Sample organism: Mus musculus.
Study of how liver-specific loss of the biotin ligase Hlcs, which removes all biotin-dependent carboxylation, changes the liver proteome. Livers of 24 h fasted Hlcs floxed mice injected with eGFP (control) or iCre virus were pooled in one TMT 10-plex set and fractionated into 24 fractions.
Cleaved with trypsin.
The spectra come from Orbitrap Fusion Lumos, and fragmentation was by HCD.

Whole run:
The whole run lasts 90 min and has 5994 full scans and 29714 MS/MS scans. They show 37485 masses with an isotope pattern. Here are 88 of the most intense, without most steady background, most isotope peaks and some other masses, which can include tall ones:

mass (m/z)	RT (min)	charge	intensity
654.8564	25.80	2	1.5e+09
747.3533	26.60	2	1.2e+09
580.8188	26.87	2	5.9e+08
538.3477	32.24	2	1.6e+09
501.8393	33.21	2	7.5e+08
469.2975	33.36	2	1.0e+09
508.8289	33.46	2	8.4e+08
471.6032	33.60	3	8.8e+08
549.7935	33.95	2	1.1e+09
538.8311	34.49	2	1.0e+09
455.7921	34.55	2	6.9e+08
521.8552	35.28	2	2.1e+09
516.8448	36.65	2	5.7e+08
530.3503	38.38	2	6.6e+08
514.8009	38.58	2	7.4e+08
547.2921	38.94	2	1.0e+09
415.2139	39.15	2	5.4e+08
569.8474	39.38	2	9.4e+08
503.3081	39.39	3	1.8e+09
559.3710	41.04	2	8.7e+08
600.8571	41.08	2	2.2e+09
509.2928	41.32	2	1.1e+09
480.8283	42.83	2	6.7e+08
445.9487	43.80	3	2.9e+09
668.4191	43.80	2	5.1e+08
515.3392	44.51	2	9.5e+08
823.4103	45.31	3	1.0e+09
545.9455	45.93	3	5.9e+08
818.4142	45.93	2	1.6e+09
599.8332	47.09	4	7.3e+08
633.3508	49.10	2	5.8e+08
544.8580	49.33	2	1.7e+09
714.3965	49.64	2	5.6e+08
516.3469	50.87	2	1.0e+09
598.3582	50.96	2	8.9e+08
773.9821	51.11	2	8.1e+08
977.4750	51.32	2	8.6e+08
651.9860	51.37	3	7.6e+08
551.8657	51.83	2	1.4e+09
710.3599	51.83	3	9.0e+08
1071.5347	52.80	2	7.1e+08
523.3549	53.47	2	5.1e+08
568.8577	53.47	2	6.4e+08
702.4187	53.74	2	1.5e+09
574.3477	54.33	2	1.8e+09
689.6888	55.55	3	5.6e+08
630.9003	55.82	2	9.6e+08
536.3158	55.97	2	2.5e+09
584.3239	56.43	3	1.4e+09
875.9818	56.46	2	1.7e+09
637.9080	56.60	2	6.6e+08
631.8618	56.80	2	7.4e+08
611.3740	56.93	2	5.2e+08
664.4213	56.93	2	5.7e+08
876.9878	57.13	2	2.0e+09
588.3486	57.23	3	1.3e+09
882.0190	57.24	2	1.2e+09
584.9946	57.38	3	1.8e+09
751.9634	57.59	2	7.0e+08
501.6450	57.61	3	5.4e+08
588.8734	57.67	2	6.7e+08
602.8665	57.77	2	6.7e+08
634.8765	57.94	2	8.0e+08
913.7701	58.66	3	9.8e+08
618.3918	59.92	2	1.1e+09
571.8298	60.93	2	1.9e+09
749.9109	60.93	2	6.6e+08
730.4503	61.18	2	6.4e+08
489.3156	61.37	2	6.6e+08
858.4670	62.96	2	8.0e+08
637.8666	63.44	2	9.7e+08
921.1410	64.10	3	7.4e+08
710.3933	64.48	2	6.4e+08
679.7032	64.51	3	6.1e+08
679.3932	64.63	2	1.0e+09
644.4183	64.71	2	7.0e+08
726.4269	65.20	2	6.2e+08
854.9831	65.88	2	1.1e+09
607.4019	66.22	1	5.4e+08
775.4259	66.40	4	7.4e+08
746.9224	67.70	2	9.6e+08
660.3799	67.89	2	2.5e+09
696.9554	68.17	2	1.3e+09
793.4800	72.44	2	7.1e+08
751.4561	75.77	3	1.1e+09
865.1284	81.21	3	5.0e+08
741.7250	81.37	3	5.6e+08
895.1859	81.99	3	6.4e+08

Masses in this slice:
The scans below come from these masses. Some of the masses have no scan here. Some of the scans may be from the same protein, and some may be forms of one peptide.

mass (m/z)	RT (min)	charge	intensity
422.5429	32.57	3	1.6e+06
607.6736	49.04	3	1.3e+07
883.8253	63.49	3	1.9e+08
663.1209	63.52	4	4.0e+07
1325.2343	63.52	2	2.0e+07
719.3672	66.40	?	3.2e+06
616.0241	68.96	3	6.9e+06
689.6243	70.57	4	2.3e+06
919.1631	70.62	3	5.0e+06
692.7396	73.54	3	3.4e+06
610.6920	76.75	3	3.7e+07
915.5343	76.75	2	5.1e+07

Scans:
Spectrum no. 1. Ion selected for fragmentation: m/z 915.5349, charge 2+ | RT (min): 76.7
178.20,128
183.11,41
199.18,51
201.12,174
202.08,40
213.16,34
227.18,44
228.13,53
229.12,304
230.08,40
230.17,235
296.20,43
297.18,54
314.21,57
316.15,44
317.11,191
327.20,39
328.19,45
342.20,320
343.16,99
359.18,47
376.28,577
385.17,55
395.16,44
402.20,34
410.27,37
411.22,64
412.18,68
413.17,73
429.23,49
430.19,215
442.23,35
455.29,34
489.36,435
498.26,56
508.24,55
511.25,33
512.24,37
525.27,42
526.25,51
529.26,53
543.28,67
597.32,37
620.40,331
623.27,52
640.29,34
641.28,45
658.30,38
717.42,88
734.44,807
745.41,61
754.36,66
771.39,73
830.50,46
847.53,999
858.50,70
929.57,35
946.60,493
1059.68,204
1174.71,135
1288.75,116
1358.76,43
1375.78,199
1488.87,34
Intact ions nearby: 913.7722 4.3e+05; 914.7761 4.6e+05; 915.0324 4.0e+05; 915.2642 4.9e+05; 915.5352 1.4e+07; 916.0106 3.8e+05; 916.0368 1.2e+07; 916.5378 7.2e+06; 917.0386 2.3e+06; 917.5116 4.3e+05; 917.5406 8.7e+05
Assignment: LDILSNDLVINMLK(+229.16)
ID confidence: 0.99
Peak labels: internal IL-CO at 199.18; a2 at 201.12; internal SN at 202.08; internal LV at 213.16; internal IL at 227.18; internal IN at 228.13; b2 at 229.12; internal ND at 230.08; tag ion at 230.17; a3 at 314.21; internal SND at 317.11; internal VIN at 327.20; internal DLV at 328.19; b3 at 342.20; internal NDL at 343.16; internal INM at 359.18; y1 at 376.28; internal DILS at 429.23; internal LSND at 430.19; internal NDLV at 442.23; b4 at 455.29; y2 at 489.36; y3 at 620.40; y4-NH3 at 717.42; y4 at 734.44; b7-NH3 at 754.36; b7 at 771.39; y5-NH3 at 830.50; y5 at 847.53; y6-NH3 at 929.57; y6 at 946.60; y7 at 1059.68; y8 at 1174.71; y9 at 1288.75; y10-NH3 at 1358.76; y10 at 1375.78; y11 at 1488.87

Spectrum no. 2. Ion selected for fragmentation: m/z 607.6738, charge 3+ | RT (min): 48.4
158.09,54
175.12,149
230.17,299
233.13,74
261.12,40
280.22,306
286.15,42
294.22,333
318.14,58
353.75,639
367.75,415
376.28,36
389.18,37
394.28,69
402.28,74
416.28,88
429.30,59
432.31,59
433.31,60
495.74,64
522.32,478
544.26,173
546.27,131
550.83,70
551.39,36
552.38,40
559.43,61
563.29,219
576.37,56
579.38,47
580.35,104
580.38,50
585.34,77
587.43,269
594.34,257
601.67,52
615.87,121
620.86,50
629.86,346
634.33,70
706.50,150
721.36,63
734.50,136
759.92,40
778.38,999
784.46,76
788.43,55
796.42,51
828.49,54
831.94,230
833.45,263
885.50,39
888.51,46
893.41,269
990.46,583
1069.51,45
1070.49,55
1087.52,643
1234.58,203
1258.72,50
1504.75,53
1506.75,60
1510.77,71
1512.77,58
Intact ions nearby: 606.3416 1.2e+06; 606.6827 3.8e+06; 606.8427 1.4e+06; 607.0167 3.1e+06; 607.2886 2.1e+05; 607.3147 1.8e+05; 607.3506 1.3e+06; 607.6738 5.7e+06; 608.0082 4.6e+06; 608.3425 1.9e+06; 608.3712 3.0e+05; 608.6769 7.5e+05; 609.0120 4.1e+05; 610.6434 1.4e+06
Assignment: (+229.16)-K(+229.16)FPPDGSAPYGAR
ID confidence: 0.99
Peak labels: y1-NH3 at 158.09; y1 at 175.12; tag ion at 230.17; internal PY-CO at 233.13; internal PY at 261.12; y3-NH3 at 286.15; b1^2 at 294.22; internal PYG at 318.14; b2^2 at 367.75; internal APYG at 389.18; b3^2 at 416.28; y10^2 at 495.74; b5^2 at 522.32; y11^2 at 544.26; y5-NH3 at 546.27; b6^2 at 550.83; a1 at 559.43; y5 at 563.29; b7-H2O^2 at 585.34; b1 at 587.43; b7^2 at 594.34; precursor-H2O^3 at 601.67; b8-H2O^2 at 620.86; b8^2 at 629.86; y6 at 634.33; a2 at 706.50; y7 at 721.36; b2 at 734.50; b10^2 at 759.92; y8 at 778.38; b11^2 at 788.43; y9 at 893.41; y10 at 990.46; y11-H2O at 1069.51; y11-NH3 at 1070.49; y11 at 1087.52; y12 at 1234.58; b8 at 1258.72

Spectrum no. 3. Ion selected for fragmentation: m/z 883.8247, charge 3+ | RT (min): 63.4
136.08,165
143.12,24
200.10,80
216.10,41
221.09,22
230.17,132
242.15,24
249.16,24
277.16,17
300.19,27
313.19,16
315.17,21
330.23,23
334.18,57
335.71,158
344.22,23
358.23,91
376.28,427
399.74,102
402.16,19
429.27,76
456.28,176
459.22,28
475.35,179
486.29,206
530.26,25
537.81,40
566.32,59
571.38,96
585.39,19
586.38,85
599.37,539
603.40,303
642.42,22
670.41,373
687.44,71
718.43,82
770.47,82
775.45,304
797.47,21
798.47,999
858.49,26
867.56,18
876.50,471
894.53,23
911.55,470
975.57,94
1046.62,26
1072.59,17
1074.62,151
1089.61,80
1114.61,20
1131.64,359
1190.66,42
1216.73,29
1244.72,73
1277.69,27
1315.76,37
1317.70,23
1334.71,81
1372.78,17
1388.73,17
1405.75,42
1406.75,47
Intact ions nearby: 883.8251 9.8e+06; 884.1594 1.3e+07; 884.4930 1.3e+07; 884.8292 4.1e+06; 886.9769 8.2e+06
Assignment: (+229.16)-QAGIAQLYGIAGSTNVTGDQVK(+229.16)
ID confidence: 0.99
Peak labels: imm Y at 136.08; internal AQ at 200.10; internal TN at 216.10; internal YG at 221.09; tag ion at 230.17; internal QL at 242.15; internal LY-CO at 249.16; internal LY at 277.16; internal IAQ at 313.19; internal TNV at 315.17; a1 at 330.23; internal LYG at 334.18; b1 at 358.23; y1 at 376.28; internal TGDQ at 402.16; b2 at 429.27; y2 at 475.35; b3 at 486.29; a4 at 571.38; y3-H2O at 585.39; y3-NH3 at 586.38; b4 at 599.37; y3 at 603.40; a5 at 642.42; b5 at 670.41; y4 at 718.43; a6 at 770.47; y5 at 775.45; b6 at 798.47; y6-H2O at 858.49; y6 at 876.50; b7-NH3 at 894.53; b7 at 911.55; y7 at 975.57; a8 at 1046.62; y8-NH3 at 1072.59; b8 at 1074.62; y8 at 1089.61; b9-NH3 at 1114.61; b9 at 1131.64; y9 at 1190.66; a10 at 1216.73; b10 at 1244.72; y10 at 1277.69; b11 at 1315.76; y11-NH3 at 1317.70; y11 at 1334.71; b12 at 1372.78; y12-NH3 at 1388.73; y12 at 1405.75; y12 13C at 1406.75

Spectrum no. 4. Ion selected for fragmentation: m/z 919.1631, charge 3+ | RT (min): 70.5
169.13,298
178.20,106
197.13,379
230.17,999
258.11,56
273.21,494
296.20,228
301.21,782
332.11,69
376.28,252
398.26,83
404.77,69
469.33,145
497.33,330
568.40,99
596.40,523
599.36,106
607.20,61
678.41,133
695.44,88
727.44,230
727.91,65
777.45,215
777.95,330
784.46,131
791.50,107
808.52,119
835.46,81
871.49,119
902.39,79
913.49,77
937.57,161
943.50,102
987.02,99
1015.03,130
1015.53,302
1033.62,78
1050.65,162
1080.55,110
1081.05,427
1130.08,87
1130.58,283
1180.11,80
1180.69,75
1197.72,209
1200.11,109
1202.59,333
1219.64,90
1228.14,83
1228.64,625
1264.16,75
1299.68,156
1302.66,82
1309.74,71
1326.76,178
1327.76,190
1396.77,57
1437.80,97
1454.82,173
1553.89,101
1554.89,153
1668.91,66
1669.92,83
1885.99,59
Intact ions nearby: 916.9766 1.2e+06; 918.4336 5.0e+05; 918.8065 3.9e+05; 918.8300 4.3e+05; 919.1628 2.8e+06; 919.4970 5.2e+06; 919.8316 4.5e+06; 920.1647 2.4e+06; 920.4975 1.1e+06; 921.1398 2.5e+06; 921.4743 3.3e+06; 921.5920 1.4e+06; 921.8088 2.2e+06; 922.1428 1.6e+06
Assignment: (+229.16)-APVVMGSSEDVQEFLEIYRK(+229.16)
ID confidence: 0.99
Peak labels: internal PV-CO at 169.13; internal PV at 197.13; tag ion at 230.17; internal QE at 258.11; a1 at 273.21; internal PVV at 296.20; b1 at 301.21; internal SED at 332.11; y1 at 376.28; b2 at 398.26; y4^2 at 404.77; a3 at 469.33; b3 at 497.33; a4 at 568.40; b4 at 596.40; y7^2 at 599.36; y3-NH3 at 678.41; y3 at 695.44; b5 at 727.44; y9^2 at 727.91; y10^2 at 777.45; y10^2 13C at 777.95; b6 at 784.46; y4-NH3 at 791.50; y4 at 808.52; b7 at 871.49; precursor-NH3^3 at 913.49; y5 at 937.57; y15^2 at 1015.03; y15^2 13C at 1015.53; y6-NH3 at 1033.62; y6 at 1050.65; y16^2 at 1080.55; y17^2 at 1130.08; y7-NH3 at 1180.69; y7 at 1197.72; b10 at 1202.59; y19-NH3^2 at 1219.64; y19^2 at 1228.14; y8-NH3 at 1309.74; y8 at 1326.76; y8 13C at 1327.76; y9-NH3 at 1437.80; y9 at 1454.82; y10 at 1553.89; y10 13C at 1554.89; y11 at 1668.91; y11 13C at 1669.92

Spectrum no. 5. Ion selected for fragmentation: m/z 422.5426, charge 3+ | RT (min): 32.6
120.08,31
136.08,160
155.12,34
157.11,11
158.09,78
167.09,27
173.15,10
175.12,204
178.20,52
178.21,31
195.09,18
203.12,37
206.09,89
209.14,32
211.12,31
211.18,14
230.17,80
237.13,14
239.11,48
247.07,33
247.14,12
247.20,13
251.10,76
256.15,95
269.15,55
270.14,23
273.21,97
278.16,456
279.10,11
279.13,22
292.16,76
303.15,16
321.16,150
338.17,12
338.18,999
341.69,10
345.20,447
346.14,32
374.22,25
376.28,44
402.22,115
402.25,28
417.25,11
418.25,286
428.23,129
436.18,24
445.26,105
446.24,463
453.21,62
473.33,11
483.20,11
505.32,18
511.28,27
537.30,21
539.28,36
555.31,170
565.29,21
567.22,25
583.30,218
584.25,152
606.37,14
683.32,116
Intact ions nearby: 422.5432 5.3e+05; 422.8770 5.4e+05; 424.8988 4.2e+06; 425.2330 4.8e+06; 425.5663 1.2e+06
Assignment: (+229.16)-DTHVMDYR
ID confidence: 0.99
Peak labels: imm Y at 136.08; y1-H2O at 157.11; y1-NH3 at 158.09; y1 at 175.12; internal HV-CO at 209.14; internal TH-CO at 211.12; tag ion at 230.17; internal HV at 237.13; internal TH at 239.11; internal MD at 247.07; internal DY-CO at 251.10; internal DY at 279.10; b3^2 at 292.16; y2-NH3 at 321.16; y2 at 338.18; b4^2 at 341.69; b1 at 345.20; internal VMD at 346.14; a2 at 418.25; b2-H2O at 428.23; y3-NH3 at 436.18; b2 at 446.24; y3 at 453.21; internal HVMD at 483.20; a3 at 555.31; b3-H2O at 565.29; y4-NH3 at 567.22; b3 at 583.30; y4 at 584.25; y5 at 683.32

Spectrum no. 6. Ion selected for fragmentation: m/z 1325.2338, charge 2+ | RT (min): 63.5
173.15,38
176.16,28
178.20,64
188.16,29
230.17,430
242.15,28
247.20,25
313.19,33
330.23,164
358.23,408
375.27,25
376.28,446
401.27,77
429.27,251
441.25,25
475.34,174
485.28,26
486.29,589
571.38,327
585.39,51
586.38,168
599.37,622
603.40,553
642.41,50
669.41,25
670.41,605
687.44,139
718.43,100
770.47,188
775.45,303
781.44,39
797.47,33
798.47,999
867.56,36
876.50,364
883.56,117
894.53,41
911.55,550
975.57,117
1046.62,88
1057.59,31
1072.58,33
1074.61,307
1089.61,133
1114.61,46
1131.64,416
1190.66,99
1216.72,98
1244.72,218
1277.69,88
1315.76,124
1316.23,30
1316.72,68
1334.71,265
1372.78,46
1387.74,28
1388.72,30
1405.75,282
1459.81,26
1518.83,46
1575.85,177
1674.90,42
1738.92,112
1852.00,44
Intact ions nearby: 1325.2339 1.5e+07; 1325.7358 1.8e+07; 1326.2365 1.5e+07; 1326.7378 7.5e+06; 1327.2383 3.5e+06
The same neutral mass as scan 3, in a different charge state and at about the same time. The peaks in common include that scan's y5, y6, y7, y8, y9, y10, y11 and y12.
Assignment: (+229.16)-QAGIAQLYGIAGSTNVTGDQVK(+229.16)
ID confidence: 0.99
Peak labels: tag ion at 230.17; internal QL at 242.15; internal IAQ at 313.19; a1 at 330.23; b1 at 358.23; y1 at 376.28; a2 at 401.27; b2 at 429.27; y2 at 475.34; b3 at 486.29; a4 at 571.38; y3-H2O at 585.39; y3-NH3 at 586.38; b4 at 599.37; y3 at 603.40; a5 at 642.41; b5 at 670.41; y4 at 718.43; a6 at 770.47; y5 at 775.45; b6-NH3 at 781.44; b6 at 798.47; y6 at 876.50; a7 at 883.56; b7-NH3 at 894.53; b7 at 911.55; y7 at 975.57; a8 at 1046.62; b8-NH3 at 1057.59; y8-NH3 at 1072.58; b8 at 1074.61; y8 at 1089.61; b9-NH3 at 1114.61; b9 at 1131.64; y9 at 1190.66; a10 at 1216.72; b10 at 1244.72; y10 at 1277.69; b11 at 1315.76; precursor-H2O^2 at 1316.23; precursor-NH3^2 at 1316.72; y11 at 1334.71; b12 at 1372.78; y12-H2O at 1387.74; y12-NH3 at 1388.72; y12 at 1405.75; b13 at 1459.81; y13 at 1518.83; y14 at 1575.85; b15 at 1674.90; y15 at 1738.92; y16 at 1852.00

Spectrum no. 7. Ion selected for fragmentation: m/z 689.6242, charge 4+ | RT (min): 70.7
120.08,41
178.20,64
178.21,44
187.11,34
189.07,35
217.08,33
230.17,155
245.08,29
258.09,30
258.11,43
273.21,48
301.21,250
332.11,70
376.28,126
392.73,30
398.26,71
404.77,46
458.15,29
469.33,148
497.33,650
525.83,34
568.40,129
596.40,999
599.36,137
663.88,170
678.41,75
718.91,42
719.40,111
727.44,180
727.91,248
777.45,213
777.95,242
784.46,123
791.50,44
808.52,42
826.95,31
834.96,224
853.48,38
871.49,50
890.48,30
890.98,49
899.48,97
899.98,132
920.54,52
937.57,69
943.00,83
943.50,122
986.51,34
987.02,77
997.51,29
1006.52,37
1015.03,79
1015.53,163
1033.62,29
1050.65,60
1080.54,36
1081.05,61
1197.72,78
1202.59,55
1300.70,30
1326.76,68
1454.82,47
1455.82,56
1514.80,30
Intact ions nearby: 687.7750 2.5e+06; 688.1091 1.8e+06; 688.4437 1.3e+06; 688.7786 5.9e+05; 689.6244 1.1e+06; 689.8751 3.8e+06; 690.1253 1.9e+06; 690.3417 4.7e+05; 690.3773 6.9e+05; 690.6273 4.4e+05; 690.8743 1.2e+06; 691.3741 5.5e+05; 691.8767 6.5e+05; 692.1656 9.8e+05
Same neutral mass as scan 4, at another charge and at about the same time. Recurring here: scan 4's y7, y7^2, y8, y9, y9^2, y10^2, y15^2 and y16^2.
Assignment: (+229.16)-APVVMGSSEDVQEFLEIYRK(+229.16)
ID confidence: 0.99
Peak labels: imm F at 120.08; internal MG at 189.07; internal SE at 217.08; tag ion at 230.17; internal ED at 245.08; internal QE at 258.11; a1 at 273.21; b1 at 301.21; internal SED at 332.11; y1 at 376.28; b2 at 398.26; y4^2 at 404.77; a3 at 469.33; b3 at 497.33; y6^2 at 525.83; a4 at 568.40; b4 at 596.40; y7^2 at 599.36; y8^2 at 663.88; y3-NH3 at 678.41; y9-H2O^2 at 718.91; y9-NH3^2 at 719.40; b5 at 727.44; y9^2 at 727.91; y10^2 at 777.45; y10^2 13C at 777.95; b6 at 784.46; y4-NH3 at 791.50; y4 at 808.52; y11^2 at 834.96; b7-H2O at 853.48; b7 at 871.49; y12-H2O^2 at 890.48; y12-NH3^2 at 890.98; y12^2 at 899.48; y12^2 13C at 899.98; y5-NH3 at 920.54; y5 at 937.57; y13^2 at 943.00; y13^2 13C at 943.50; y14^2 at 986.51; y14^2 13C at 987.02; y15^2 at 1015.03; y15^2 13C at 1015.53; y6-NH3 at 1033.62; y6 at 1050.65; y16^2 at 1080.54; y16^2 13C at 1081.05; y7 at 1197.72; b10 at 1202.59; y8 at 1326.76; y9 at 1454.82; y9 13C at 1455.82

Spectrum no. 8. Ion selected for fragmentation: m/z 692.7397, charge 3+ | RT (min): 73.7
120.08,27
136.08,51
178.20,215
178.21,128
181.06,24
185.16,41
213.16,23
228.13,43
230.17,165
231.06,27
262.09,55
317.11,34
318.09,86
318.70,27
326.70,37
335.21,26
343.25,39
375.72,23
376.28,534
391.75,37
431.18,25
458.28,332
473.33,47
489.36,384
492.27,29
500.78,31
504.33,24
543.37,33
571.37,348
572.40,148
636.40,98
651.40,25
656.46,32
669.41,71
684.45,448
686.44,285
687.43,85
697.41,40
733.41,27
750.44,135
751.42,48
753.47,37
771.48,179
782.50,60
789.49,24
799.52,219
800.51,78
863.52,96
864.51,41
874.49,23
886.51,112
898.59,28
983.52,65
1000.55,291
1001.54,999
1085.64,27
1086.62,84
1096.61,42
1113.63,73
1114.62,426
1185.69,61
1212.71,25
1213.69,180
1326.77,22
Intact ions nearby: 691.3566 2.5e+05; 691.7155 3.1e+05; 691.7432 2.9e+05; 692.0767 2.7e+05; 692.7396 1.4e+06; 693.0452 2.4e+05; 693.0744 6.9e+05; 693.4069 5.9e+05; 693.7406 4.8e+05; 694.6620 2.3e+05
Assignment: (+229.16)-LDILSN(+0.98)DLVINM(+15.99)LK(+229.16)
ID confidence: 0.98
Peak labels: internal LV-CO at 185.16; internal LV at 213.16; internal IN at 228.13; tag ion at 230.17; internal N(+0.98)D at 231.06; internal NM(+15.99) at 262.09; internal SN(+0.98)D at 318.09; y3^2 at 318.70; b1 at 343.25; y4^2 at 375.72; y1 at 376.28; internal LSN(+0.98)D at 431.18; b2 at 458.28; y2 at 489.36; a3 at 543.37; b3 at 571.37; y3-CH4SO at 572.40; y3 at 636.40; a4 at 656.46; b4 at 684.45; y4-CH4SO at 686.44; y4-NH3 at 733.41; y4 at 750.44; b5-H2O at 753.47; b5 at 771.48; y5-CH4SO at 799.52; y5 at 863.52; b6 at 886.51; y6-CH4SO at 898.59; b7-H2O at 983.52; b7 at 1001.54; a8 at 1086.62; b8-H2O at 1096.61; b8 at 1114.62; a9 at 1185.69; b9 at 1213.69; b10 at 1326.77

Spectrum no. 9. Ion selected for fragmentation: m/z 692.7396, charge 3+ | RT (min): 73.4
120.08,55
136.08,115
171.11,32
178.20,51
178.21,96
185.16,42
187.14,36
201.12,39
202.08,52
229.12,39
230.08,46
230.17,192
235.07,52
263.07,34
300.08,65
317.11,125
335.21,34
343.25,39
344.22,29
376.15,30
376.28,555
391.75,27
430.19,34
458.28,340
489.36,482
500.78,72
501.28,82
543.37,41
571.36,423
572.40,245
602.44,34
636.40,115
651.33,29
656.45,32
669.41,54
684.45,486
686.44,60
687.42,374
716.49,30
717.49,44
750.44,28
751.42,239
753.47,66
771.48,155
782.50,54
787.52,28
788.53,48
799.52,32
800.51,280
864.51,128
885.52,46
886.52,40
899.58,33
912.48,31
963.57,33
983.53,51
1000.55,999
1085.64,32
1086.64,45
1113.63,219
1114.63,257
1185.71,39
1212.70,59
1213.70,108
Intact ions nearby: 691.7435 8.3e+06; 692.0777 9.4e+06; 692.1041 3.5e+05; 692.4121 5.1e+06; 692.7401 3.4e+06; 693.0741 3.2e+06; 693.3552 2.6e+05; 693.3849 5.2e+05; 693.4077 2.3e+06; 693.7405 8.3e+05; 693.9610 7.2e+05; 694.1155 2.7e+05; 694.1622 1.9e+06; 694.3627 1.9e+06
The same precursor as scan 8 and at about the same time. A modification may sit on another residue here, which would move the fragments between the two sites. The peaks in common include that scan's b1, b2, b3, b4, b5, y1, y2 and y3.
Assignment: (+229.16)-LDILSNDLVIN(+0.98)M(+15.99)LK(+229.16)
ID confidence: 0.99
Peak labels: internal LS at 201.12; internal SN at 202.08; internal DI at 229.12; internal ND at 230.08; tag ion at 230.17; internal N(+0.98)M(+15.99)-CO at 235.07; internal N(+0.98)M(+15.99) at 263.07; internal SND at 317.11; b1 at 343.25; internal IN(+0.98)M(+15.99) at 376.15; y1 at 376.28; internal LSND at 430.19; b2 at 458.28; y2 at 489.36; a3 at 543.37; b3 at 571.36; y3-CH4SO at 572.40; y3 at 636.40; a4 at 656.45; b4 at 684.45; y4-CH4SO at 687.42; y4 at 751.42; b5-H2O at 753.47; b5 at 771.48; y5-CH4SO at 800.51; y5 at 864.51; b6 at 885.52; y6-CH4SO at 899.58; y6 at 963.57; b7-NH3 at 983.53; b7 at 1000.55; a8 at 1085.64; b8 at 1113.63; b8 13C at 1114.63; b9 at 1212.70

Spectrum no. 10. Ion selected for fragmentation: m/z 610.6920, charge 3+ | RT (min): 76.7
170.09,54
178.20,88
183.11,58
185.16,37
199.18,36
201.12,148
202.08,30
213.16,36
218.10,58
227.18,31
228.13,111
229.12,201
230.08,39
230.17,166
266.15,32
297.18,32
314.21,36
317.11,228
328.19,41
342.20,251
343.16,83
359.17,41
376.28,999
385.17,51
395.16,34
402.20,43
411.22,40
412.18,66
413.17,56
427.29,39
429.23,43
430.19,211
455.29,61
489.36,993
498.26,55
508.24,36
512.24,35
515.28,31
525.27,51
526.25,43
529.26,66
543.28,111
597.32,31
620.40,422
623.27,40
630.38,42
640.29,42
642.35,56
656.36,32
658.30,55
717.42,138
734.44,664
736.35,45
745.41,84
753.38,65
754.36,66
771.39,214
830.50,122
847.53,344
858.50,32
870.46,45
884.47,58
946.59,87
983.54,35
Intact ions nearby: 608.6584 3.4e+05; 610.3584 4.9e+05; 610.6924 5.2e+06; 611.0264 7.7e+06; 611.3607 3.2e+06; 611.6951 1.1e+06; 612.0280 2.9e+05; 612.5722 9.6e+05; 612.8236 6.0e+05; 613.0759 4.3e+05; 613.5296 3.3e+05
The same neutral mass as scan 1, at another charge and at about the same time. Recurring here: scan 1's b4, b7, y1, y2, y3, y4, y5 and y6.
Assignment: LDILSNDLVINMLK(+229.16)
ID confidence: 0.99
Peak labels: internal LV-CO at 185.16; internal IL-CO at 199.18; a2 at 201.12; internal SN at 202.08; internal LV at 213.16; internal IL at 227.18; internal IN at 228.13; b2 at 229.12; internal ND at 230.08; tag ion at 230.17; a3 at 314.21; internal SND at 317.11; internal DLV at 328.19; b3 at 342.20; internal NDL at 343.16; internal INM at 359.17; y1 at 376.28; a4 at 427.29; internal DILS at 429.23; internal LSND at 430.19; b4 at 455.29; y2 at 489.36; y3 at 620.40; b6 at 656.36; y4-NH3 at 717.42; y4 at 734.44; b7-H2O at 753.38; b7-NH3 at 754.36; b7 at 771.39; y5-NH3 at 830.50; y5 at 847.53; b8 at 884.47; y6 at 946.59; b9 at 983.54

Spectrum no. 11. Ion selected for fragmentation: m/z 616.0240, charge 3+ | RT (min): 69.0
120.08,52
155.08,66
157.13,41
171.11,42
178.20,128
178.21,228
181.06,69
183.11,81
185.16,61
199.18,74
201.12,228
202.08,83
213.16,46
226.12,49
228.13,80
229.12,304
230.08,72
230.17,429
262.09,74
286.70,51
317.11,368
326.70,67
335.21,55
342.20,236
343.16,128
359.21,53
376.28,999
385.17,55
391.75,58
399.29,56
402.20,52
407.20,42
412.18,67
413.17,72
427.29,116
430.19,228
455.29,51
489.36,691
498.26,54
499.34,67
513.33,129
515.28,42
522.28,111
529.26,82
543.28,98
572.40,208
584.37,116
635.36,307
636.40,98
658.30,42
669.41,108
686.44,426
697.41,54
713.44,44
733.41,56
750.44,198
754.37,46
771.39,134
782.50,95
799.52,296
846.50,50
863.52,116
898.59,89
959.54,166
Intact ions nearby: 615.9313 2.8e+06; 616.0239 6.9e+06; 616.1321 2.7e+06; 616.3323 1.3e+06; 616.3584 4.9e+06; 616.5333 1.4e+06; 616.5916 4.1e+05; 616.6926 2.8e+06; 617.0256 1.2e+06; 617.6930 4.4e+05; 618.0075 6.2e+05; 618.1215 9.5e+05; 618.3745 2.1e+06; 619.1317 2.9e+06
Relative to scan 1, this peptide measures about 15.99 Da heavier. Shared peaks include that scan's b2, b3, b4, b7, y1 and y2. Shifted by that mass: scan 1's y3 to 636.40, y4 to 750.44, y5 to 863.52.
Assignment: LDILSNDLVINM(+15.99)LK(+229.16)
ID confidence: 0.99
Peak labels: a2 at 201.12; b2 at 229.12; tag ion at 230.17; internal SND at 317.11; b3 at 342.20; internal NDL at 343.16; y1 at 376.28; internal LSND at 430.19; b4 at 455.29; y2 at 489.36; y3-CH4SO at 572.40; y3 at 636.40; y4-CH4SO at 686.44; y4-NH3 at 733.41; y4 at 750.44; b7-NH3 at 754.37; b7 at 771.39; y5-CH4SO at 799.52; y5-NH3 at 846.50; y5 at 863.52; y6-CH4SO at 898.59

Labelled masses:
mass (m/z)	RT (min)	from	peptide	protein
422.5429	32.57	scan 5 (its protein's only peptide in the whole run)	(+229.16)-DTHVMDYR	Psme2 (rests on one peptide)
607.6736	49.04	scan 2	(+229.16)-K(+229.16)FPPDGSAPYGAR	Fbp1
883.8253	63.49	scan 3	(+229.16)-QAGIAQLYGIAGSTNVTGDQVK(+229.16)	Fbp1
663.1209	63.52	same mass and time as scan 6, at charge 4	(+229.16)-QAGIAQLYGIAGSTNVTGDQVK(+229.16)	Fbp1
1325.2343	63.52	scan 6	(+229.16)-QAGIAQLYGIAGSTNVTGDQVK(+229.16)	Fbp1
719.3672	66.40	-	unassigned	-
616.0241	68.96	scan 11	LDILSNDLVINM(+15.99)LK(+229.16)	Fbp1
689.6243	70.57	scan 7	(+229.16)-APVVMGSSEDVQEFLEIYRK(+229.16)	Fbp1
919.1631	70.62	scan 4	(+229.16)-APVVMGSSEDVQEFLEIYRK(+229.16)	Fbp1
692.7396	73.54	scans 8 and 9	(+229.16)-LDILSNDLVIN(+0.98)M(+15.99)LK(+229.16)	Fbp1
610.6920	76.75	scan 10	LDILSNDLVINMLK(+229.16)	Fbp1
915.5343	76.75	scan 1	LDILSNDLVINMLK(+229.16)	Fbp1

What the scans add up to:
- Scans 1, 2, 3, 4, 6, 7, 8, 9, 10 and 11: 4 peptides of Fructose-1,6-bisphosphatase 1 (Fbp1, Q9QXD6). These scans cover residues 51-72, 74-87, 232-244 and 315-334 of its 338 residues.